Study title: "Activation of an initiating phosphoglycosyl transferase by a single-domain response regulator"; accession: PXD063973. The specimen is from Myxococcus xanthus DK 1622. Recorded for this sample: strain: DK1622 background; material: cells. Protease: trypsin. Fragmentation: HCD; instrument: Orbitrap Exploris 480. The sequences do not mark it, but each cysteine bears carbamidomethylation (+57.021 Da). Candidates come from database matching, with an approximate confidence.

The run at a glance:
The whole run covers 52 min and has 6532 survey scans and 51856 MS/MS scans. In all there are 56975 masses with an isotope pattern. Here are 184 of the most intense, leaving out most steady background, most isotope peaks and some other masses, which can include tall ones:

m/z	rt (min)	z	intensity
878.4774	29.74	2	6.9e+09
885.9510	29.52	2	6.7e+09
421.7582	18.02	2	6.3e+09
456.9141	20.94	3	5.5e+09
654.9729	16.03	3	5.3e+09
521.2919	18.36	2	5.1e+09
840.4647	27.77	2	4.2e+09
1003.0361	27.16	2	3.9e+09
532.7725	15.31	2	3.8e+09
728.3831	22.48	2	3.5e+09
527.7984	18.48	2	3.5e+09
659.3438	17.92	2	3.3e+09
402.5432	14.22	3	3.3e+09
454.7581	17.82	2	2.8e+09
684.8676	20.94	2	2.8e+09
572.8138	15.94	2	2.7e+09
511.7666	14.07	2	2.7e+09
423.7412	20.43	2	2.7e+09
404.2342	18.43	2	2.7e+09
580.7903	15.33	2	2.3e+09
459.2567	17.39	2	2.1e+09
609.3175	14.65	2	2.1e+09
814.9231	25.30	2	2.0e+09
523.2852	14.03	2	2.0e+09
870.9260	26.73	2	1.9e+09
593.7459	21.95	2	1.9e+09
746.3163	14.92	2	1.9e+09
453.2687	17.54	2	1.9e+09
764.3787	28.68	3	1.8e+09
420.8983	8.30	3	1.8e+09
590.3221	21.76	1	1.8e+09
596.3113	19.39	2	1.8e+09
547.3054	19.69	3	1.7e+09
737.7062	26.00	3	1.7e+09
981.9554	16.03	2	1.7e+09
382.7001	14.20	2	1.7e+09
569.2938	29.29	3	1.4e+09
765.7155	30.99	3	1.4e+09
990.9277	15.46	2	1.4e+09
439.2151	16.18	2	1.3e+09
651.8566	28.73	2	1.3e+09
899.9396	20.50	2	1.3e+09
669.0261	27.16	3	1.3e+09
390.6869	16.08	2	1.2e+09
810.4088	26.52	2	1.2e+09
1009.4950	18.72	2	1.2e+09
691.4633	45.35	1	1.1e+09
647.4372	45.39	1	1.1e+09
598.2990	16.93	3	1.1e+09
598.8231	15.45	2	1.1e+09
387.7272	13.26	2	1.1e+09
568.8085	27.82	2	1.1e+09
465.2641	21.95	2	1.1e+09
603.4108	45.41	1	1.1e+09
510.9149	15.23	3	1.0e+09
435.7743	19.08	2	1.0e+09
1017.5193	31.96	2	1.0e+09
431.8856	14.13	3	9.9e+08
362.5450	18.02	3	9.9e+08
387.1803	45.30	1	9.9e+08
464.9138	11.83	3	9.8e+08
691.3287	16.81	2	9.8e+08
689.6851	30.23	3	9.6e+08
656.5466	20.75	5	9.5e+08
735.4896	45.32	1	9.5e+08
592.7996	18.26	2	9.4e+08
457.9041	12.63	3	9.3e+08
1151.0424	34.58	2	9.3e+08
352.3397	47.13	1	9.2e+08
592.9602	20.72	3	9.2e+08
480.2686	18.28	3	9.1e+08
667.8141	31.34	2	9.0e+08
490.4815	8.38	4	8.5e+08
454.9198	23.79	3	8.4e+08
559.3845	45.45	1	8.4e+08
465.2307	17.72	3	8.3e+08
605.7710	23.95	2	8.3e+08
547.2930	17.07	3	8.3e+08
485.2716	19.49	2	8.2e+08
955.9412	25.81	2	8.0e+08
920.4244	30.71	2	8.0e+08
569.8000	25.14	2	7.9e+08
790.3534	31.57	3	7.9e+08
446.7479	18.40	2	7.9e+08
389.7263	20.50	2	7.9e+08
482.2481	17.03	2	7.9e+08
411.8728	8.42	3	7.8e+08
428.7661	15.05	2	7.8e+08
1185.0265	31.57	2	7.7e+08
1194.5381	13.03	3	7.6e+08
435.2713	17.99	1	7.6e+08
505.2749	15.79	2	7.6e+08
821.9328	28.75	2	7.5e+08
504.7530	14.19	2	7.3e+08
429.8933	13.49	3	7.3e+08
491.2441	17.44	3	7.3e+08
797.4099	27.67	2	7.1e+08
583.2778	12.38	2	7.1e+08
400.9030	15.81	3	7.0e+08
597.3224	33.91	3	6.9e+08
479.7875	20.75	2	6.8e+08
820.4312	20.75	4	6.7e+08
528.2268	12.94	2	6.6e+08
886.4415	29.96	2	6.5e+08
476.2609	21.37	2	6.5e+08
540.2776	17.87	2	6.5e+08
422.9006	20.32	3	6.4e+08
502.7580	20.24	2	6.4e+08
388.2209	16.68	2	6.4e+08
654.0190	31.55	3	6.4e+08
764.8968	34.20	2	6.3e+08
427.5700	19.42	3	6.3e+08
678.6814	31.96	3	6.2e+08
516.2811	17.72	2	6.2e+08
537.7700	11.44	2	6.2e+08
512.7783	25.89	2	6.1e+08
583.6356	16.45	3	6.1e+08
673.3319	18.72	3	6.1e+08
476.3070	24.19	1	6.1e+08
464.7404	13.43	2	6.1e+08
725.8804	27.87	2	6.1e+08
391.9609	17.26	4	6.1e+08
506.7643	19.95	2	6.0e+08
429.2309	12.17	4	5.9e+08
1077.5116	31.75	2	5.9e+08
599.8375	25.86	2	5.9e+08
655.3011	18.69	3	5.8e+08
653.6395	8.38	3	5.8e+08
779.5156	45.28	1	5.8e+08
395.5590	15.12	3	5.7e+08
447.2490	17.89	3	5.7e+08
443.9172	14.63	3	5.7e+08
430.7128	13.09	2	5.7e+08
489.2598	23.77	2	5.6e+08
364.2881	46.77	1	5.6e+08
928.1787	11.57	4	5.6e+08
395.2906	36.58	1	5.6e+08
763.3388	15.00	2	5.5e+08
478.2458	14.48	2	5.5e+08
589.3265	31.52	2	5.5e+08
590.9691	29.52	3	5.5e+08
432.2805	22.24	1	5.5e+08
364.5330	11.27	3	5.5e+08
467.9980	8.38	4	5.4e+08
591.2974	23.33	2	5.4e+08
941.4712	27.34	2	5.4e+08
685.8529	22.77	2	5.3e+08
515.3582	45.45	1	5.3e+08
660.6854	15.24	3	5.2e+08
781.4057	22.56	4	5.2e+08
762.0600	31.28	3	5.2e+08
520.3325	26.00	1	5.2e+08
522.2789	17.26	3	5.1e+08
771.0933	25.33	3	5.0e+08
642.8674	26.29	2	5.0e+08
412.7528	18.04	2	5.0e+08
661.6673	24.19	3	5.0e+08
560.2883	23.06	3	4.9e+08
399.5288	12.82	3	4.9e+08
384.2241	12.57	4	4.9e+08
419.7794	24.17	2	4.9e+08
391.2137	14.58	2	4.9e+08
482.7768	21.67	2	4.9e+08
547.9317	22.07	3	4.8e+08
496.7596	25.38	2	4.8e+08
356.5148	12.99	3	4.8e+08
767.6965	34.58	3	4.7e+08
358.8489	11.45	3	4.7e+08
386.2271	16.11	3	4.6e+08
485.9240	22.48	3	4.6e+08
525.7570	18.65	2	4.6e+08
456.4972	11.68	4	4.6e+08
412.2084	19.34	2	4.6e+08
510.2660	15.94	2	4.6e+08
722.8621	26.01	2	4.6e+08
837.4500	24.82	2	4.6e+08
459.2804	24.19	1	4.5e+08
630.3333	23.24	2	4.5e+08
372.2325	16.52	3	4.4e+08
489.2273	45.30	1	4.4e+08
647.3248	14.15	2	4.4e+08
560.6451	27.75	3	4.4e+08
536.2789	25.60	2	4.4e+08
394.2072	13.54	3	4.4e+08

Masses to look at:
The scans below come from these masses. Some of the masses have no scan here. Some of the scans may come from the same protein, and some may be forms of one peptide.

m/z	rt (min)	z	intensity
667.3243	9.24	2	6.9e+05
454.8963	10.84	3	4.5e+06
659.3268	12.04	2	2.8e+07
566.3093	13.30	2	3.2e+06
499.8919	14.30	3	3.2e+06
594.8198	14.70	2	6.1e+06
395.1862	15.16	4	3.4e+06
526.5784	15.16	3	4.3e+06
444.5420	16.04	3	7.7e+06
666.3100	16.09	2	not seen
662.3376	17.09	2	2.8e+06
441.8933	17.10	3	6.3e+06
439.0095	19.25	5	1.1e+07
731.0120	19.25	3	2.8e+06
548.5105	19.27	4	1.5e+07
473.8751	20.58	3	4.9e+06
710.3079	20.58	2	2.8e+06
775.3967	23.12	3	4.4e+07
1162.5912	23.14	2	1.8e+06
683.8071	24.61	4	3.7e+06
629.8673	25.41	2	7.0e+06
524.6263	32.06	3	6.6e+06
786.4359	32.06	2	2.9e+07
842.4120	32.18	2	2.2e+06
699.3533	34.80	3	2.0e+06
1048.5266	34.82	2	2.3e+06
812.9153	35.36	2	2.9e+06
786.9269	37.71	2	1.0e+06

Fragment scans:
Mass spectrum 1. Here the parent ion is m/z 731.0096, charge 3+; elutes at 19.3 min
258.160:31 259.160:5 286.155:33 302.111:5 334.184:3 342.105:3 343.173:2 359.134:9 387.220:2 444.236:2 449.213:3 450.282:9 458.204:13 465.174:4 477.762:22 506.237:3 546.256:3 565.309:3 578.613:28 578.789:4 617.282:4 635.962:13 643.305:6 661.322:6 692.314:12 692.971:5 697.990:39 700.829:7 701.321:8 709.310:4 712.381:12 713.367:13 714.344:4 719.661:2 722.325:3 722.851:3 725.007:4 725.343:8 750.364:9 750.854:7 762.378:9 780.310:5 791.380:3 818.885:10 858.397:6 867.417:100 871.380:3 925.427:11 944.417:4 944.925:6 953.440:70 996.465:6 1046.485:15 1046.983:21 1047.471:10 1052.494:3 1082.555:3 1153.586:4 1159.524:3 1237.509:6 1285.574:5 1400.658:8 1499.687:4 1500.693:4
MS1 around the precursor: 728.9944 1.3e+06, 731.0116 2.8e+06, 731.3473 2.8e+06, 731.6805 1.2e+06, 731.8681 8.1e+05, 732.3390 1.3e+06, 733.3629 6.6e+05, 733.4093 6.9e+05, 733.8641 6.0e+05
Marked peaks:
867.417: y15^2+
953.440: y17^2+
697.990: y18^3+
286.155: b2
258.160: a2
477.762: y8^2+
1046.983: y18^2+ iso1
1046.485: y18^2+
458.204: b4
635.962: y17^3+
712.381: y5
692.314: b6
818.885: y14^2+
750.364: y13^2+
450.282: y3
359.134: int(WGD)
725.343: p-17^3+
1400.658: y12
700.829: y12^2+
1237.509: b11
858.397: y15-18^2+
643.305: y11^2+
944.925: b17^2+
725.007: p-18^3+
1500.693: y13 iso1
1499.687: y13
944.417: y17-18^2+
578.789: y10^2+
449.213: int(DPHV)
791.380: b7
565.309: y4
871.380: b16^2+
343.173: b3
Possible peptides:
  VWGDPHVDESDGGKFDFKR: 99%
From: DUF1521 domain-containing protein (MXAN_2458, Q1D9J5)

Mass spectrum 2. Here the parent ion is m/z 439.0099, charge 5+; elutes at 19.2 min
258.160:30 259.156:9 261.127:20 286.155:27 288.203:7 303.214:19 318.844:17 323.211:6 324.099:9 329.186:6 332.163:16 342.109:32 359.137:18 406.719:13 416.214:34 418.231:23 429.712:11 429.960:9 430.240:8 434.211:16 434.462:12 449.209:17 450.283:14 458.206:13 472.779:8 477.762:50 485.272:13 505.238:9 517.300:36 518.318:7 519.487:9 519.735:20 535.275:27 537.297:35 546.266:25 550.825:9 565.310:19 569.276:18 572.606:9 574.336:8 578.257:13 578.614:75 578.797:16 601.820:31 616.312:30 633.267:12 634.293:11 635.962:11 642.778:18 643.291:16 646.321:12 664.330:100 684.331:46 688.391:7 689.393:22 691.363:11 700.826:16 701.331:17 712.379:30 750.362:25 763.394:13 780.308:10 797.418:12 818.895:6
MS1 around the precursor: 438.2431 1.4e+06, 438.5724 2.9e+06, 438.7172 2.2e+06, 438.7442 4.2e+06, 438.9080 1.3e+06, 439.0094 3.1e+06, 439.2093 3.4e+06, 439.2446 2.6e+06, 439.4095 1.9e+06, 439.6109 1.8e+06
The same neutral mass as scan 1, at another charge and at about the same time. Recurring here: that scan's y4, y5, y8^2+, y10^2+, y12^2+, y13^2+, y14^2+ and y17^3+.
Marked peaks:
578.614: y15^3+
477.762: y8^2+
258.160: a2
712.379: y5
535.275: y9^2+
286.155: b2
546.266: y14^3+
750.362: y13^2+
303.214: y2
565.310: y4
359.137: int(WGD)
318.844: y8^3+
701.331: y12^2+ iso1
700.826: y12^2+
578.797: y10^2+
450.283: y3
578.257: int(PHVDE)
458.206: b4
635.962: y17^3+
818.895: y14^2+
Possible peptides:
  VWGDPHVDESDGGKFDFKR: 99%
From: DUF1521 domain-containing protein (MXAN_2458, Q1D9J5)

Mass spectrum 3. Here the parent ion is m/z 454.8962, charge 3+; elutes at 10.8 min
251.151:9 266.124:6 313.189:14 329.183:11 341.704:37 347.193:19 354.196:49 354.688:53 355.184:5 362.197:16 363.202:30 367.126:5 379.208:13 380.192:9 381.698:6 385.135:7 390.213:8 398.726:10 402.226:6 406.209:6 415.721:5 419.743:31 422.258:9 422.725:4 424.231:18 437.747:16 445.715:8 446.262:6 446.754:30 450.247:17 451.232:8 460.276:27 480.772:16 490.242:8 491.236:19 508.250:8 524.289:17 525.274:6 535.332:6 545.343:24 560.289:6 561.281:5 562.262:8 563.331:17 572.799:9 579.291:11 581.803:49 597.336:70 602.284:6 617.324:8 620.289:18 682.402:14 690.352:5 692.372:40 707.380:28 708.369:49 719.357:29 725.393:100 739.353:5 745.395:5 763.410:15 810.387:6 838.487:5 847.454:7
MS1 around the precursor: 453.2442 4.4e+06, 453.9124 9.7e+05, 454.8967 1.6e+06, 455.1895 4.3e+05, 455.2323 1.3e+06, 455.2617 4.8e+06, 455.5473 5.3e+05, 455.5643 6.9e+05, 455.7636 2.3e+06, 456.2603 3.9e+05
Marked peaks:
581.803: y11^2+
719.357: y7
620.289: y6
424.231: y8^2+
524.289: y10^2+
480.772: y9^2+
572.799: y11-18^2+
617.324: y12^2+
385.135: b4-18
847.454: y8
602.284: y6-18
415.721: y8-17^2+
Possible peptides:
  EAN(deam)SLKVEEGTGK: 99%
From: DUF1521 domain-containing protein (MXAN_2458, Q1D9J5)

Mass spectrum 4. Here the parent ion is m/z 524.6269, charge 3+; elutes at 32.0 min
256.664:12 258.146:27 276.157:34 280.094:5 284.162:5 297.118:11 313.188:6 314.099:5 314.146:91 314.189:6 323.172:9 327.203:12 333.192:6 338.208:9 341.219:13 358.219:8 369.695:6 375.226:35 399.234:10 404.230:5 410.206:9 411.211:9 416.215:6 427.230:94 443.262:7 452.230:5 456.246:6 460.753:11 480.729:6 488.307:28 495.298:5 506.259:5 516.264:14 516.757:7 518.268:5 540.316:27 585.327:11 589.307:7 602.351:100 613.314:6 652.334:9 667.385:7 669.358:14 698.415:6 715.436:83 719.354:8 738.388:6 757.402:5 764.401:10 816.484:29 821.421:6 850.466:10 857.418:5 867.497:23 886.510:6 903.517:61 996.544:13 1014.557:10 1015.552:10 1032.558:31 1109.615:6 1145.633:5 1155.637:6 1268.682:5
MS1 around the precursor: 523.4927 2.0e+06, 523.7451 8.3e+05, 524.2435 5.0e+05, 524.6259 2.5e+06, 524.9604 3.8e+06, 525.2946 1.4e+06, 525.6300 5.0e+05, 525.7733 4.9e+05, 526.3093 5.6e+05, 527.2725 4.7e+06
Marked peaks:
602.351: y5
427.230: b4
314.146: b3
715.436: y6
903.517: y8
375.226: y3
276.157: y2
1032.558: y9
816.484: y7
488.307: y4
540.316: b5
258.146: y2-18
669.358: b6
341.219: int(LNL)
327.203: int(NLV)
297.118: b3-17
585.327: y5-17
1015.552: y9-18 iso1
1014.557: y9-18
399.234: a4
652.334: b6-17
410.206: b4-17
358.219: y6^2+
443.262: y8-18^2+
456.246: int(NLVE)
313.188: int(AQL)
416.215: int(STLN)
698.415: y6-17
738.388: b7-18
1145.633: y10
Possible peptides:
  NAQLIESTLNLVEK: 99%
From: DUF1521 domain-containing protein (MXAN_2458, Q1D9J5)

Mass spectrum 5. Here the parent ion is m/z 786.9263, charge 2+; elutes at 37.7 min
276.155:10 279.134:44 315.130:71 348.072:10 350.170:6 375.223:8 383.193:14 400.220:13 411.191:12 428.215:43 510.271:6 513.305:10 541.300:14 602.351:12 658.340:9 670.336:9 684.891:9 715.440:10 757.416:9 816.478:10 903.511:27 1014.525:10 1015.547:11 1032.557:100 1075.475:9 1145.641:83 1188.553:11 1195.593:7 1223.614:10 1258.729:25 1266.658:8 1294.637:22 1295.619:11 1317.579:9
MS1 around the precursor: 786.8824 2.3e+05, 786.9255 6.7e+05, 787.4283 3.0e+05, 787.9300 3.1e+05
Relative to scan 4, the neutral mass is about 0.98 Da heavier. Recurring here: that scan's y2, y3, y5, y6, y7, y8, y9 and y10. Shifted by that mass: scan 4's b3 to 315.130, b4 to 428.215, b5 to 541.300, b6 to 670.336.
Marked peaks:
1032.557: y9
1145.641: y10
315.130: b3
428.215: b4
903.511: y8
1258.729: y11
541.300: b5
400.220: a4
411.191: b4-17
602.351: y5
816.478: y7
276.155: y2
715.440: y6
513.305: a5
684.891: y12-18^2+
670.336: b6
375.223: y3
Possible peptides:
  N(deam)AQLIESTLNLVEK: 85%
  NAQ(deam)LIESTLNLVEK: 5%
These differ only in where the modification sits.
From: DUF1521 domain-containing protein (MXAN_2458, Q1D9J5)

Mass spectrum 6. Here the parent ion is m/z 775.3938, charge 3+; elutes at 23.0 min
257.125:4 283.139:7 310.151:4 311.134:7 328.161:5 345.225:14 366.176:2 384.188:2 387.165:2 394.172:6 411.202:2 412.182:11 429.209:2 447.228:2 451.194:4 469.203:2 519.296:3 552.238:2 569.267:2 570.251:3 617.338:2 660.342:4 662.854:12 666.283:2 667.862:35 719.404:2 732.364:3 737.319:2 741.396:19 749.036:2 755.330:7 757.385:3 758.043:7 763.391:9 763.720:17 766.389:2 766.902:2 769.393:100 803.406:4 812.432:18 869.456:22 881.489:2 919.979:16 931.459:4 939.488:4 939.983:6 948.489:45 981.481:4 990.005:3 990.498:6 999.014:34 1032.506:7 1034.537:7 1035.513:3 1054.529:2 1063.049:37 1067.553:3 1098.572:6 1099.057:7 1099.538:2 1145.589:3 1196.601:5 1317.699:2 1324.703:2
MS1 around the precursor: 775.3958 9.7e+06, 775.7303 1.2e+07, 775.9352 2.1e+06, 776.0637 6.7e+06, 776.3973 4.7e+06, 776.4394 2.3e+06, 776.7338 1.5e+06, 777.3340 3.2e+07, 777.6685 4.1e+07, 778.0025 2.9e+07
Marked peaks:
769.393: p-18^3+
948.489: y18^2+
1063.049: y21^2+
667.862: y12^2+
999.014: y19^2+
869.456: y16^2+
741.396: y13^2+
812.432: y15^2+
919.979: y17^2+
345.225: y3
412.182: b5-17
1034.537: y20^2+
755.330: b9-17
311.134: b4-17
939.983: y18-17^2+
990.498: y19-18^2+ iso1
1098.572: y22^2+
328.161: b4
257.125: b3
310.151: b4-18
939.488: y18-18^2+
981.481: b20-18^2+
519.296: y9^2+
990.005: y19-18^2+
570.251: b7-17
429.209: b5
1054.529: y21-17^2+
881.489: y8
469.203: b6-17
411.202: b5-18
1317.699: y12-17
569.267: b7-18
Possible peptides:
  QAGATGTNAAFPAERPNPLDAVR: 99%
From: DUF1521 domain-containing protein (MXAN_2458, Q1D9J5)
Probably mixed in: EAGFLTQADGISANR/2 at m/z 775.38, with y4 447.228, y6 617.338, y7 732.364, y8 803.406, y9 931.459, y10 1032.506, y11 1145.589

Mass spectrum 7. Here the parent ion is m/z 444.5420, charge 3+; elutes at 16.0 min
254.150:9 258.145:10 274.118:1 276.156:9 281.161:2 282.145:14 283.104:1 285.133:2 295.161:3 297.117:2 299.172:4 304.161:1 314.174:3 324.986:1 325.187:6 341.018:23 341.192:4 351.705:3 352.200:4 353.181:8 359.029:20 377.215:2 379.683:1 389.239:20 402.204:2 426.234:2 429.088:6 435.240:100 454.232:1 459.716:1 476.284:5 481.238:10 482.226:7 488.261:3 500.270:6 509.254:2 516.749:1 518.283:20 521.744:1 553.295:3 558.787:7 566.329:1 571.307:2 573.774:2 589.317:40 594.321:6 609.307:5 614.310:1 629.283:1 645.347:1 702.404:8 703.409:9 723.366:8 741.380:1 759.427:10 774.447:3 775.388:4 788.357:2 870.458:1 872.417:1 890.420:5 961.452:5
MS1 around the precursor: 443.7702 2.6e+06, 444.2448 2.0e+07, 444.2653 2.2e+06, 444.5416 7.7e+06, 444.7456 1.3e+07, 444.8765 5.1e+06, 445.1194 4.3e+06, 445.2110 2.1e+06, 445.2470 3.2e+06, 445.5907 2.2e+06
Marked peaks:
589.317: y5
481.238: y8^2+
961.452: y8
890.420: y7
341.192: y3
775.388: y6
488.261: y4
295.161: y5^2+
571.307: y5-18
573.774: y10^2+
516.749: y9^2+
629.283: y11-17^2+
379.683: y6-17^2+
872.417: y7-18
283.104: b3-17
Possible peptides:
  GQNAADWTFHGK: 99%
From: DUF1521 domain-containing protein (MXAN_2458, Q1D9J5)

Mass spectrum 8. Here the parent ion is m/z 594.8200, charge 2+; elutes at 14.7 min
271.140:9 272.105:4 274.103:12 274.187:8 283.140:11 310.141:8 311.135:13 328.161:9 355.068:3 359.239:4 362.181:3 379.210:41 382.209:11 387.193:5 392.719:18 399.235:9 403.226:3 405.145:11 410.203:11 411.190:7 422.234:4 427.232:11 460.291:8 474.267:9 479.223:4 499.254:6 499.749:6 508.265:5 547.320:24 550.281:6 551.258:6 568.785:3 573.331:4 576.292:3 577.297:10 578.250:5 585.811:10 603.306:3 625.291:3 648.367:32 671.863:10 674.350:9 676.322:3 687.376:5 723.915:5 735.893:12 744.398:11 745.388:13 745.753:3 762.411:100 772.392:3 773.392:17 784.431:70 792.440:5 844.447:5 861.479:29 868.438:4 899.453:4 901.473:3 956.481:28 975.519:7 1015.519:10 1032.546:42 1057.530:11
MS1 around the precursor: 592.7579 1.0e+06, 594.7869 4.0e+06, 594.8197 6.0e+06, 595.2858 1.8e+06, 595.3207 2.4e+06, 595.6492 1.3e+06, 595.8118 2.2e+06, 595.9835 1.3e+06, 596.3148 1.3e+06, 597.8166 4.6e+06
Marked peaks:
762.411: y7
1032.546: y10
648.367: y6
861.479: y8
547.320: y5
745.388: y7-17
311.135: b4-17
410.203: b5-17
427.232: b5
744.398: y7-18
585.811: p-18^2+
1015.519: y10-17
399.235: a5
328.161: b4
271.140: int(VGN)
460.291: y4
975.519: y9
508.265: y10-17^2+
844.447: y8-17
359.239: y3
422.234: y8-18^2+
625.291: b7-17
Possible peptides:
  GVGNVNTSTIAR: 99%
From: DUF1521 domain-containing protein (MXAN_2458, Q1D9J5)

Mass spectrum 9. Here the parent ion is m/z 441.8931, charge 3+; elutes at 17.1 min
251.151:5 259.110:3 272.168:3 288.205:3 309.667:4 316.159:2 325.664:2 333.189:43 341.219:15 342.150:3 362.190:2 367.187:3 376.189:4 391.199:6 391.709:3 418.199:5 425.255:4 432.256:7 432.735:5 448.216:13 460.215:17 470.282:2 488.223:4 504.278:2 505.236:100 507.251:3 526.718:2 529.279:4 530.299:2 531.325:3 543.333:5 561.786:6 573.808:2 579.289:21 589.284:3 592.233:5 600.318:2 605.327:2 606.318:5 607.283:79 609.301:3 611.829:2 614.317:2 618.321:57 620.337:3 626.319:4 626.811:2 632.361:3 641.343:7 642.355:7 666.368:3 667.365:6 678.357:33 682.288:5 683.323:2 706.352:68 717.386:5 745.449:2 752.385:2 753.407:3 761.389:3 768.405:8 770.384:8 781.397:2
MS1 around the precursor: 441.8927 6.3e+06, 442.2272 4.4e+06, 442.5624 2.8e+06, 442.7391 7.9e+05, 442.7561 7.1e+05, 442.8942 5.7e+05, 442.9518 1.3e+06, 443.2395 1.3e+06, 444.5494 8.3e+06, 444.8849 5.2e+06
Marked peaks:
505.236: y5
607.283: b5
706.352: b6
618.321: y6
333.189: y3
678.357: a6
579.289: a5
460.215: b4
448.216: y4
717.386: y7
432.735: y8^2+
309.667: y6^2+
316.159: y3-17
Possible peptides:
  RDTSFVLGDGTR: 99%
From: DUF1521 domain-containing protein (MXAN_2458, Q1D9J5)

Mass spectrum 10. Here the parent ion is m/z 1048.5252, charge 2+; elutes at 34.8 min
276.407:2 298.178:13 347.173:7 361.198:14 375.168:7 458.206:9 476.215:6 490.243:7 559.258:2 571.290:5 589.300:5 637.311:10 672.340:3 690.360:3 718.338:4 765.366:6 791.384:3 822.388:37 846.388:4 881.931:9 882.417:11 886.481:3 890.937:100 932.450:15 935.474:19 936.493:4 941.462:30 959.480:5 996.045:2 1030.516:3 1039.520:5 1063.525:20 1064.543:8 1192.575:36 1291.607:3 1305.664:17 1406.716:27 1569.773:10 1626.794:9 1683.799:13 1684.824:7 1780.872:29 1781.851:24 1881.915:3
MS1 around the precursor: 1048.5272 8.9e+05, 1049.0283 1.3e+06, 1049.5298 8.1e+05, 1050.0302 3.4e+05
Marked peaks:
890.937: y15^2+
822.388: y6
1192.575: y9
941.462: y16^2+
1780.872: y15
1406.716: y11
1063.525: y8
935.474: y7
1305.664: y10
932.450: y16-18^2+
361.198: y2
1683.799: y14
298.178: b3-18
882.417: y15-17^2+
637.311: y4
1569.773: y12
1626.794: y13
881.931: y15-18^2+
490.243: y3
375.168: int(PGGY)
476.215: int(PGGYT)
765.366: y5
589.300: int(PGGYTI)
1039.520: p-18^2+
791.384: b8
1881.915: y16
672.340: b7-18
886.481: b9-18
Possible peptides:
  ITTPGGYTIEQLGQFEWR: 99%
From: DUF1521 domain-containing protein (MXAN_2458, Q1D9J5)

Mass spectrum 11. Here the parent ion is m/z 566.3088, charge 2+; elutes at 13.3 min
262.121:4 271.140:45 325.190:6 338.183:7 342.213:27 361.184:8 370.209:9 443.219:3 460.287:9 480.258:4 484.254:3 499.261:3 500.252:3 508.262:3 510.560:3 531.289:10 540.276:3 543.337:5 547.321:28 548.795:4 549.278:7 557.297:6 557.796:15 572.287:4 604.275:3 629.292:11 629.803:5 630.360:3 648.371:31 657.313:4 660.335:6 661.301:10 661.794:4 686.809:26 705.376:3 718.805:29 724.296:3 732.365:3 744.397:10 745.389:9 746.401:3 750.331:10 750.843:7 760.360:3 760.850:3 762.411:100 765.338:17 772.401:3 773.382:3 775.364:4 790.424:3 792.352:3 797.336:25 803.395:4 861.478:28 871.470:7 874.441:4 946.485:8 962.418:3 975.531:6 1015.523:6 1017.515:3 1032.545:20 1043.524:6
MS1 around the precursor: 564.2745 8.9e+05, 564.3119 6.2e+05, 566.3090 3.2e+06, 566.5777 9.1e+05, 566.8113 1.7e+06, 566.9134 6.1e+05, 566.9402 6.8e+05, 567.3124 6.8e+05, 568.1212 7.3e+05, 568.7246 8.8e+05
Relative to scan 8, this peptide measures about 57.02 Da lighter. Recurring here: scan 8's y4, y5, y6, y7, y8, y9 and y10. Moved by the same mass: scan 8's b4 to 271.140 (b3 here), b5 to 370.209 (b4 here).
Marked peaks:
762.411: y7
271.140: b3
648.371: y6
547.321: y5
861.478: y8
342.213: y3-17
1032.545: y10
557.796: p-17^2+
744.397: y7-18
370.209: b4
460.287: y4
745.389: y7-17
557.297: p-18^2+
975.531: y9
1015.523: y10-17
484.254: b5
773.382: b8
508.262: y10-17^2+
630.360: y6-18
Possible peptides:
  VGNVNTSTIAR: 99%
From: DUF1521 domain-containing protein (MXAN_2458, Q1D9J5)

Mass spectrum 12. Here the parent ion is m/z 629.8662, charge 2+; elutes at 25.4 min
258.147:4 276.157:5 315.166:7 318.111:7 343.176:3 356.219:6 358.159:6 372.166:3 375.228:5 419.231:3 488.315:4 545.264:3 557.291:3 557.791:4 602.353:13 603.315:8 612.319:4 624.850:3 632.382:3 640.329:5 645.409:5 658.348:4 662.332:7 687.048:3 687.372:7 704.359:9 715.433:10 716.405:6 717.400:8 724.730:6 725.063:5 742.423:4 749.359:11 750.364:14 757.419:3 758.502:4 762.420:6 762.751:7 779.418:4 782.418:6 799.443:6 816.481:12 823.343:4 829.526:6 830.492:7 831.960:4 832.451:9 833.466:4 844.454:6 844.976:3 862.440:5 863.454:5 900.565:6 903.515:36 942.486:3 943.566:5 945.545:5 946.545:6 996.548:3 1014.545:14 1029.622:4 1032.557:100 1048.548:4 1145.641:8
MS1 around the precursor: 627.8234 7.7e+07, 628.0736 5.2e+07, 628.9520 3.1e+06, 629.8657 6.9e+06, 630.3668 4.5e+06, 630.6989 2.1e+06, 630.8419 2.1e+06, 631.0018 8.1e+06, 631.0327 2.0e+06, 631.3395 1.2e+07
Against scan 4, the neutral mass is about 313.14 Da lighter. The peaks in common include scan 4's y3, y4, y5, y6, y7, y8, y9 and y10. Shifted by that mass: that scan's b6 to 356.219 (b3 here).
Marked peaks:
1032.557: y9
903.515: y8
1014.545: y9-18
602.353: y5
816.481: y7
715.433: y6
1145.641: y10
799.443: y7-17
356.219: b3
276.157: y2
375.228: y3
488.315: y4
258.147: y2-18
Possible peptides:
  LIESTLNLVEK: 99%
From: DUF1521 domain-containing protein (MXAN_2458, Q1D9J5)

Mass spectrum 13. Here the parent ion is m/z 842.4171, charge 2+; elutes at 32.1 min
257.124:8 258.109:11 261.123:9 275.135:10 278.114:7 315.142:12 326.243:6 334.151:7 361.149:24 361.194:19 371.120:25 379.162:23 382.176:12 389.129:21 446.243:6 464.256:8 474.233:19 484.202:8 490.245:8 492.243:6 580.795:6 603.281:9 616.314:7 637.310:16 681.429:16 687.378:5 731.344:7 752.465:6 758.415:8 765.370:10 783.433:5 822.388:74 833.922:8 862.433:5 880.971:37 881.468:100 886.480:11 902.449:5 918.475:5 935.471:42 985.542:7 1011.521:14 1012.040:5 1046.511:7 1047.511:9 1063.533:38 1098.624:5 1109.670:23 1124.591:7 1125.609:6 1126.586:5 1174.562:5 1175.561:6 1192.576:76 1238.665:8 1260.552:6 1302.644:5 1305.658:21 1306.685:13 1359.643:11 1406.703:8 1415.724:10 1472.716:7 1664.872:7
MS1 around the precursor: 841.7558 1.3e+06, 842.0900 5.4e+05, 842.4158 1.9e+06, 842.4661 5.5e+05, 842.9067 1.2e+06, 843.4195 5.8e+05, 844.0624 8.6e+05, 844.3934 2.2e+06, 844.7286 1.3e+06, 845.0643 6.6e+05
Relative to scan 10, the neutral mass is about 412.22 Da lighter. The peaks in common include that scan's y4, y5, y6, y7, y8, y9, y10 and y11. Moved by the same mass: that scan's b8 to 379.162 (b4 here).
Marked peaks:
1192.576: y9
822.388: y6
935.471: y7
1063.533: y8
361.149: b4-18
379.162: b4
1305.658: y10
361.194: y2
474.233: b5-18
637.310: y4
258.109: int(EQ)
765.370: y5
603.281: b6-18
1047.511: b10
1406.703: y11
490.245: y3
1046.511: y8-17
731.344: b7-18
278.114: b3
1175.561: y9-17
492.243: b5
446.243: int(LGQF)
1174.562: y9-18
862.433: b8
Possible peptides:
  GGYTIEQLGQFEWR: 90%
From: DUF1521 domain-containing protein (MXAN_2458, Q1D9J5)

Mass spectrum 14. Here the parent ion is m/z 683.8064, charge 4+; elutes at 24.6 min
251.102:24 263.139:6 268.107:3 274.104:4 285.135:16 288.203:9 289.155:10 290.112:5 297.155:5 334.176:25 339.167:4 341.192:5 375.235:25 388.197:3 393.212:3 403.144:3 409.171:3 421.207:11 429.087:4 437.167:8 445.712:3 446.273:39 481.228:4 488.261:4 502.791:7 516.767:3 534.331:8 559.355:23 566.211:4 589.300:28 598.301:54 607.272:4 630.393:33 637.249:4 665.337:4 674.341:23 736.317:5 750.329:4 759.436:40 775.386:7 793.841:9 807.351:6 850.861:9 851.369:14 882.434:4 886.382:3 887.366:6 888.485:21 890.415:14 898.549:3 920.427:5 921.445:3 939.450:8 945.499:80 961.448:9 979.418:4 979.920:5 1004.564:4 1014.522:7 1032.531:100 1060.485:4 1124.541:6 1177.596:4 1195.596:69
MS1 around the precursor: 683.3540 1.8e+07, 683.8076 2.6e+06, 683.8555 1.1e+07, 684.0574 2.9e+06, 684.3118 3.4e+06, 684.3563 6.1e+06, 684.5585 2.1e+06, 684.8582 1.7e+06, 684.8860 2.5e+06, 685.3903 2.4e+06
Compared with scan 7, the neutral mass is about 1400.59 Da heavier. Shared peaks include scan 7's y3, y4, y6, y7, y8 and y8^2+.
Marked peaks:
589.300: y5
285.135: b2
890.415: y7
851.369: b15^2+ iso1
850.861: b15^2+
793.841: b14^2+
961.448: y8
775.386: y6
887.366: b8
979.920: b18^2+ iso1
341.192: y3
481.228: y8^2+
488.261: y4
979.418: b18^2+
445.712: y7^2+
886.382: b16^2+
388.197: y6^2+
Possible peptides:
  FHSNQSADVFHMGQNAADWTFHGK: 90%
From: DUF1521 domain-containing protein (MXAN_2458, Q1D9J5)
Probably mixed in: AVYSGEEALASLR/2 at m/z 683.35, with y2 288.203, b3 334.176, y3 375.235, b4 421.207, y4 446.273, y5 559.355, b6 607.272, y6 630.393, b7 736.317, y7 759.436, b8 807.351, y9 945.499, y10 1032.531, y11 1195.596

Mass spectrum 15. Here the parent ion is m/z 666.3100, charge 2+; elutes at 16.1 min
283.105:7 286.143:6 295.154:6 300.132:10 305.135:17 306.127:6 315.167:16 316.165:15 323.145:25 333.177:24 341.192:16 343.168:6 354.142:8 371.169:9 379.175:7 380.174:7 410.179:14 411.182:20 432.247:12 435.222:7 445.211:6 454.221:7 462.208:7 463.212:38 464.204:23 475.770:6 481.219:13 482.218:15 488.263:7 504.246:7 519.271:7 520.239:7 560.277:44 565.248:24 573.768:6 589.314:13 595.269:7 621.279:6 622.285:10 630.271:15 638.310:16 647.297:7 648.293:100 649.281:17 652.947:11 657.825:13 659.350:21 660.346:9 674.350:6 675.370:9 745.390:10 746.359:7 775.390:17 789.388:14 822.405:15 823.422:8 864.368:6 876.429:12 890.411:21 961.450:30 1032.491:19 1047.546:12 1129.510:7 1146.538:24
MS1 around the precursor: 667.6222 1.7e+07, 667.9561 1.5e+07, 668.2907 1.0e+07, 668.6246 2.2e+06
Same neutral mass as scan 7, at another charge and at about the same time. The peaks in common include that scan's y3, y4, y5, y6, y7, y8 and y10^2+.
Marked peaks:
961.450: y8
1146.538: y10
890.411: y7
1032.491: y9
775.390: y6
341.192: y3
589.314: y5
300.132: b3
371.169: b4
354.142: b4-17
1129.510: y10-17
488.263: y4
283.105: b3-17
573.768: y10^2+
Possible peptides:
  GQNAADWTFHGK: 99%
From: DUF1521 domain-containing protein (MXAN_2458, Q1D9J5)

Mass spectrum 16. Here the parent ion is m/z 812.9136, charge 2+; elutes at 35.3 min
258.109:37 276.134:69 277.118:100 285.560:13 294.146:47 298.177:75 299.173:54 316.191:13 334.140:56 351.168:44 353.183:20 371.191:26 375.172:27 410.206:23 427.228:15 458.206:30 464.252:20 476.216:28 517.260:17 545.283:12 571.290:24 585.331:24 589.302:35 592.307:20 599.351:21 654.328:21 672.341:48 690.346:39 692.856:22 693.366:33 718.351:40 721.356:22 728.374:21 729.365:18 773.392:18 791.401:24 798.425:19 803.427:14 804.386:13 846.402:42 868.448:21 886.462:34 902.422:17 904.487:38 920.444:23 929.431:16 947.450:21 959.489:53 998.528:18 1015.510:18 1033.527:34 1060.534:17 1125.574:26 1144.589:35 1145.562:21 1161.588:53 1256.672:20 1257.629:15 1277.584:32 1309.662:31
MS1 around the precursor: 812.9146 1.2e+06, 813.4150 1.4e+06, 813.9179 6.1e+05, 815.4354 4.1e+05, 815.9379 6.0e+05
Relative to scan 10, this peptide measures about 471.22 Da lighter. Shared peaks include scan 10's b8. Moved by the same mass: that scan's y5 to 294.146 (y2 here), y6 to 351.168 (y3 here), y7 to 464.252 (y4 here), y8 to 592.307 (y5 here), y9 to 721.356 (y6 here).
Marked peaks:
277.118: y2-17
298.177: b3-18
276.134: y2-18
334.140: y3-17
299.173: int(QLG)
1161.588: b11
672.341: b7-18
294.146: y2
351.168: y3
690.346: b7
904.487: b9
258.109: int(EQ)
589.302: int(PGGYTI)
1033.527: b10
886.462: b9-18
1309.662: y12
476.216: int(PGGYT)
791.401: b8
721.356: y6
1256.672: b12-18
464.252: y4
592.307: y5
1015.510: b10-18
773.392: b8-18
1257.629: b12-17
316.191: b3
Possible peptides:
  ITTPGGYTIEQLGQF: 99%
From: DUF1521 domain-containing protein (MXAN_2458, Q1D9J5)

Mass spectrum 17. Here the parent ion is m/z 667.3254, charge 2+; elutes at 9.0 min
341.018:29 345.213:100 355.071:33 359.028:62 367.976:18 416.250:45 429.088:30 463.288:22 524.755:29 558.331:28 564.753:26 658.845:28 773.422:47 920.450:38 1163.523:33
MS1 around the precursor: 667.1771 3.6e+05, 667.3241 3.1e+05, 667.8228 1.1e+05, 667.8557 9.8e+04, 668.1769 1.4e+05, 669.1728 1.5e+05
Marked peaks:
345.213: y3
773.422: y8
416.250: y4
920.450: y9
1163.523: y11
524.755: y10^2+
558.331: y6
Possible peptides:
  AVDQM(ox)SQAAAPTK: 99%
From: DUF1521 domain-containing protein (MXAN_2458, Q1D9J5)

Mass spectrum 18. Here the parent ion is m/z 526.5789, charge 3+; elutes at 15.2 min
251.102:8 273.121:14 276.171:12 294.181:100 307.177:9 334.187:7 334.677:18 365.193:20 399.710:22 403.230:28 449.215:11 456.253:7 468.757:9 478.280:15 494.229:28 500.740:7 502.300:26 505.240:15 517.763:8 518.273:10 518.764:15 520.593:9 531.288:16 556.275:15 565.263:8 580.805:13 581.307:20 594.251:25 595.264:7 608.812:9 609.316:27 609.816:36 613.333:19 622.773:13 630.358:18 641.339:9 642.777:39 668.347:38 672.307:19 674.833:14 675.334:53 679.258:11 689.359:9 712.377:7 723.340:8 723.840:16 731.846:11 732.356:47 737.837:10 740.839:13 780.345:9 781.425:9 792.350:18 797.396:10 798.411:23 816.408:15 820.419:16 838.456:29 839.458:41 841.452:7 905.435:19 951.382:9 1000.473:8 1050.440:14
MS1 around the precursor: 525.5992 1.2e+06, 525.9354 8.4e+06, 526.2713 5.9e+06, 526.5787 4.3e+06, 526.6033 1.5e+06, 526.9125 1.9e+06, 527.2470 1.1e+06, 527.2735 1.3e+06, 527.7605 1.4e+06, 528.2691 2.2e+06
Marked peaks:
294.181: y2
642.777: b12^2+
494.229: y13^3+
798.411: y7
399.710: y7^2+
672.307: y12^2+
556.275: y4
622.773: y11^2+
740.839: y13^2+
276.171: y2-18
449.215: b4
565.263: y10^2+
1000.473: y9
334.187: b3
500.740: y9^2+
Possible peptides:
  PHVDESDGGKFDFK: 99%
From: DUF1521 domain-containing protein (MXAN_2458, Q1D9J5)

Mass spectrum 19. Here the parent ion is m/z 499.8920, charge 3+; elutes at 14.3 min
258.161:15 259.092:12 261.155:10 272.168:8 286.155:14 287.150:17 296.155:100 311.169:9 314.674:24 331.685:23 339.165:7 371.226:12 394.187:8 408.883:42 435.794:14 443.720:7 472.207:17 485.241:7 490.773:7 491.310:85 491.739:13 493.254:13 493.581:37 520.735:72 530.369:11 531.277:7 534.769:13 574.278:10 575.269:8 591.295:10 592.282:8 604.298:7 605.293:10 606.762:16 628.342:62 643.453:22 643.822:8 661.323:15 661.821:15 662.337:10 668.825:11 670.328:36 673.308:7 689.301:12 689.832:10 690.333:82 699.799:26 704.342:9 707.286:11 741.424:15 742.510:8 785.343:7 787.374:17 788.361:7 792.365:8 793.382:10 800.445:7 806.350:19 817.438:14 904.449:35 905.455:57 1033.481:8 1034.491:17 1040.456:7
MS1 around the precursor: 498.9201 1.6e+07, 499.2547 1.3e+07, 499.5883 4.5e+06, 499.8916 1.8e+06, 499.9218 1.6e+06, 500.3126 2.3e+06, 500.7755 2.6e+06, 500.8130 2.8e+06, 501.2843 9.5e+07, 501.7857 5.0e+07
Against scan 1, the neutral mass is about 693.35 Da lighter. Recurring here: that scan's b2. Shifted by that mass, divided by the ion's charge: scan 1's y13 to 806.350 (y8 here), y14^2+ to 472.207 (y9^2+ here), y15^2+ to 520.735 (y10^2+ here), y17^2+ to 606.762 (y12^2+ here), y18^2+ to 699.799 (y13^2+ here).
Marked peaks:
520.735: y10^2+
699.799: y13^2+
806.350: y8
472.207: y9^2+
606.762: y12^2+
258.161: a2
286.155: b2
707.286: y7
261.155: y3
1040.456: y10
Possible peptides:
  VWGDPHVDESDGGK: 99%
From: DUF1521 domain-containing protein (MXAN_2458, Q1D9J5)

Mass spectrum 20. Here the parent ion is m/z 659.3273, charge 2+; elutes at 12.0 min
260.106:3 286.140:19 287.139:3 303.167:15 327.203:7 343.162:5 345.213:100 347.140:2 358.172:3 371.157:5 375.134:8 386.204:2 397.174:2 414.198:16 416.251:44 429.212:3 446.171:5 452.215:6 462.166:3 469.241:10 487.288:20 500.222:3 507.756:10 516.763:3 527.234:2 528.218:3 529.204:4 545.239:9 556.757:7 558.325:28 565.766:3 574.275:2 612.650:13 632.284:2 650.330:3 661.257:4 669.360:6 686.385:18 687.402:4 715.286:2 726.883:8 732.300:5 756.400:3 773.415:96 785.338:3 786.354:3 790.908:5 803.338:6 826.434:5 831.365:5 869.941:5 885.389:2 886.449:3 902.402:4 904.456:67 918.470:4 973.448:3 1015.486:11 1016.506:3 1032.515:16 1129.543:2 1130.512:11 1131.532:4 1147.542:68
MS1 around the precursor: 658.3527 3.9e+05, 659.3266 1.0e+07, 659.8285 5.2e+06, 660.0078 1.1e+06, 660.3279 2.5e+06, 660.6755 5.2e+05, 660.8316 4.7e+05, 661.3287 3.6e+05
Compared with scan 17, this peptide measures about 16.00 Da lighter. The peaks in common include scan 17's y3, y4, y6 and y8. Shifted by that mass, divided by the ion's charge: scan 17's y9 to 904.456, y10^2+ to 516.763, y11 to 1147.542.
Marked peaks:
345.213: y3
773.415: y8
1147.542: y11
904.456: y9
416.251: y4
558.325: y6
487.288: y5
286.140: b3
686.385: y7
1032.515: y10
414.198: b4
1015.486: y10-17
1130.512: y11-17
507.756: y10-18^2+
545.239: b5
375.134: int(DQM)
327.203: y3-18
669.360: y7-17
831.365: b8
343.162: int(VDQ)
902.402: b9
973.448: b10
886.449: y9-18
462.166: int(DQMS)
528.218: b5-17
565.766: y11-17^2+
358.172: int(SQAA)
260.106: int(QM)
516.763: y10^2+
574.275: y11^2+
527.234: b5-18
397.174: b4-17
386.204: a4
347.140: int(QMS)
Possible peptides:
  AVDQMSQAAAPTK: 99%
From: DUF1521 domain-containing protein (MXAN_2458, Q1D9J5)

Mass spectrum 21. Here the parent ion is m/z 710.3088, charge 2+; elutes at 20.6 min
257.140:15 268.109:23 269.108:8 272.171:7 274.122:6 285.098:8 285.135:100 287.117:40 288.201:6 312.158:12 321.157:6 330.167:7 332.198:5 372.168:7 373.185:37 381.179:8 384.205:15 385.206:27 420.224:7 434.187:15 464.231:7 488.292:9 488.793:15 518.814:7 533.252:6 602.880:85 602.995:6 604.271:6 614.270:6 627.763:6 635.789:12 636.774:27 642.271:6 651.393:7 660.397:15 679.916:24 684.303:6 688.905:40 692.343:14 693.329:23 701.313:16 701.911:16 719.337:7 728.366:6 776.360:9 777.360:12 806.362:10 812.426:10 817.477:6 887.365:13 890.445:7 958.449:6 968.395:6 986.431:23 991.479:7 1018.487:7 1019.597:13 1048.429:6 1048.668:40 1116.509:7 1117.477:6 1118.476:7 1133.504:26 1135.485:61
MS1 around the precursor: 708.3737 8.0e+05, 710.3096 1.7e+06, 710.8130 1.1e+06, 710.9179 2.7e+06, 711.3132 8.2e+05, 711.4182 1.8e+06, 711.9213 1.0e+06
Marked peaks:
285.135: b2
1135.485: y10
287.117: y2
636.774: y11^2+
1133.504: b10
986.431: b9
701.313: b6
434.187: y3
384.205: int(VFH)
257.140: a2
887.365: b8
635.789: b11^2+
806.362: y7
269.108: y2-18
372.168: b3
1118.476: y10-17
614.270: b5
533.252: y4
1117.477: y10-18
627.763: y11-18^2+
Possible peptides:
  FHSNQSADVFHM: 99%
From: DUF1521 domain-containing protein (MXAN_2458, Q1D9J5)

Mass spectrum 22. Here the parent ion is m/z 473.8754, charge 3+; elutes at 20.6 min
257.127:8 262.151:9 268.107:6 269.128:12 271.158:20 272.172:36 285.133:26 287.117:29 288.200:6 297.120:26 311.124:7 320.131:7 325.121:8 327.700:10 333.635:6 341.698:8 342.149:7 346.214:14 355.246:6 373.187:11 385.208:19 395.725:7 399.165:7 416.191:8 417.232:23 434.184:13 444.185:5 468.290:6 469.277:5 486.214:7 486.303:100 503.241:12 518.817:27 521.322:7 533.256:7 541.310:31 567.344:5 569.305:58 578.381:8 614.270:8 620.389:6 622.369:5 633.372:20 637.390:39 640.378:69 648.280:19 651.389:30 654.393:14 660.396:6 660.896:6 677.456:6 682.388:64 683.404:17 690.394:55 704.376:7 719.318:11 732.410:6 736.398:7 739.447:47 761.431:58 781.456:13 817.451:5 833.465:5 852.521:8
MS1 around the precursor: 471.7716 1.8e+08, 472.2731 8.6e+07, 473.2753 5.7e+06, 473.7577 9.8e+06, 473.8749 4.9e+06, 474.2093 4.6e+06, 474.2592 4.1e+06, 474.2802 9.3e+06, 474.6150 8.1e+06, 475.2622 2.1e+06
The same neutral mass as scan 21, in a different charge state and at about the same time. Shared peaks include that scan's b2, b5, y2, y3 and y4.
Marked peaks:
287.117: y2
285.133: b2
648.280: y5
434.184: y3
719.318: y6
614.270: b5
486.214: b4
342.149: b6-18^2+
533.256: y4
444.185: b8^2+
Possible peptides:
  FHSNQSADVFHM: 90%
From: DUF1521 domain-containing protein (MXAN_2458, Q1D9J5)

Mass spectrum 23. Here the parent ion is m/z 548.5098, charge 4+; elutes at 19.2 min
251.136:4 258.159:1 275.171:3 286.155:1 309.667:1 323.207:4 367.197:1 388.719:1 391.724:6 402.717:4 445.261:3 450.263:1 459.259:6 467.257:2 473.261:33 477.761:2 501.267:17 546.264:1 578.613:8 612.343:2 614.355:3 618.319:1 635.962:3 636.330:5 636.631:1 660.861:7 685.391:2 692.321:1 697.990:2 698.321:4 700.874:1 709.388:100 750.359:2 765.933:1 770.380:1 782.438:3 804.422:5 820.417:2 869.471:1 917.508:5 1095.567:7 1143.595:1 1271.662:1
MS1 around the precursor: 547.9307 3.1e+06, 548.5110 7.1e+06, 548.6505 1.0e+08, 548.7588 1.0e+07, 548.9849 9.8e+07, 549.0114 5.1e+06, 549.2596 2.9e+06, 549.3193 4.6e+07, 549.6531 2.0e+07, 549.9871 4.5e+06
Same neutral mass as scan 2, in a different charge state and at about the same time. Recurring here: that scan's b2, y8^2+, y13^2+, y14^3+, y15^3+ and y17^3+.
Marked peaks:
578.613: y15^3+
698.321: y18^3+ iso1
635.962: y17^3+
750.359: y13^2+
697.990: y18^3+
477.761: y8^2+
286.155: b2
546.264: y14^3+
692.321: b6
258.159: a2
Possible peptides:
  VWGDPHVDESDGGKFDFKR: 90%
From: DUF1521 domain-containing protein (MXAN_2458, Q1D9J5)
Probably mixed in: ILPPKPESPALPEGAK/3 at m/z 548.65, with y3 275.171, y5 501.267, y7 685.391, y8 782.438, y9 869.471, y11 1095.567

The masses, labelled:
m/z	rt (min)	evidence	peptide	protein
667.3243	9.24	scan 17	AVDQM(ox)SQAAAPTK	DUF1521 domain-containing protein (Q1D9J5)
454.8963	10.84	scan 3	EAN(deam)SLKVEEGTGK	DUF1521 domain-containing protein (Q1D9J5)
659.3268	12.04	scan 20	AVDQMSQAAAPTK	DUF1521 domain-containing protein (Q1D9J5)
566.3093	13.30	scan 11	VGNVNTSTIAR	DUF1521 domain-containing protein (Q1D9J5)
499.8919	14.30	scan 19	VWGDPHVDESDGGK	DUF1521 domain-containing protein (Q1D9J5)
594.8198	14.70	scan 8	GVGNVNTSTIAR	DUF1521 domain-containing protein (Q1D9J5)
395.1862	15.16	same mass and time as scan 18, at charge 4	PHVDESDGGKFDFK	DUF1521 domain-containing protein (Q1D9J5)
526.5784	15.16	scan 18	PHVDESDGGKFDFK	DUF1521 domain-containing protein (Q1D9J5)
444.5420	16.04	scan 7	GQNAADWTFHGK	DUF1521 domain-containing protein (Q1D9J5)
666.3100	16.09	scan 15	GQNAADWTFHGK	DUF1521 domain-containing protein (Q1D9J5)
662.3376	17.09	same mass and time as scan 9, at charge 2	RDTSFVLGDGTR	DUF1521 domain-containing protein (Q1D9J5)
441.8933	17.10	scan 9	RDTSFVLGDGTR	DUF1521 domain-containing protein (Q1D9J5)
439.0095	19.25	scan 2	VWGDPHVDESDGGKFDFKR	DUF1521 domain-containing protein (Q1D9J5)
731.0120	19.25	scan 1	VWGDPHVDESDGGKFDFKR	DUF1521 domain-containing protein (Q1D9J5)
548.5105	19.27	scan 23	VWGDPHVDESDGGKFDFKR	DUF1521 domain-containing protein (Q1D9J5)
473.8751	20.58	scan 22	FHSNQSADVFHM	DUF1521 domain-containing protein (Q1D9J5)
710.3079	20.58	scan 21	FHSNQSADVFHM	DUF1521 domain-containing protein (Q1D9J5)
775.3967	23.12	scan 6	QAGATGTNAAFPAERPNPLDAVR	DUF1521 domain-containing protein (Q1D9J5)
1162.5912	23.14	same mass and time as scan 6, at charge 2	QAGATGTNAAFPAERPNPLDAVR	DUF1521 domain-containing protein (Q1D9J5)
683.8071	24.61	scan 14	FHSNQSADVFHMGQNAADWTFHGK	DUF1521 domain-containing protein (Q1D9J5)
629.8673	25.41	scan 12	LIESTLNLVEK	DUF1521 domain-containing protein (Q1D9J5)
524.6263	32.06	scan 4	NAQLIESTLNLVEK	DUF1521 domain-containing protein (Q1D9J5)
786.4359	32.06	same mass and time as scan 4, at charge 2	NAQLIESTLNLVEK	DUF1521 domain-containing protein (Q1D9J5)
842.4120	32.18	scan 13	GGYTIEQLGQFEWR	DUF1521 domain-containing protein (Q1D9J5)
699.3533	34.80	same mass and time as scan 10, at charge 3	ITTPGGYTIEQLGQFEWR	DUF1521 domain-containing protein (Q1D9J5)
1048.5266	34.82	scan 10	ITTPGGYTIEQLGQFEWR	DUF1521 domain-containing protein (Q1D9J5)
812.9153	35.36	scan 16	ITTPGGYTIEQLGQF	DUF1521 domain-containing protein (Q1D9J5)
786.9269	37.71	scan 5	N(deam)AQLIESTLNLVEK (site uncertain)	DUF1521 domain-containing protein (Q1D9J5)

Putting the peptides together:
- Scans 1, 2, 3, 4, 5, 6, 7, 8, 9, 10, 11, 12, 13, 14, 15, 16, 17, 18, 19, 20, 21, 22 and 23: 17 peptides of DUF1521 domain-containing protein (MXAN_2458, Q1D9J5). These scans cover residues 19-44, 59-125, 136-165 and 218-241 of its 388 residues.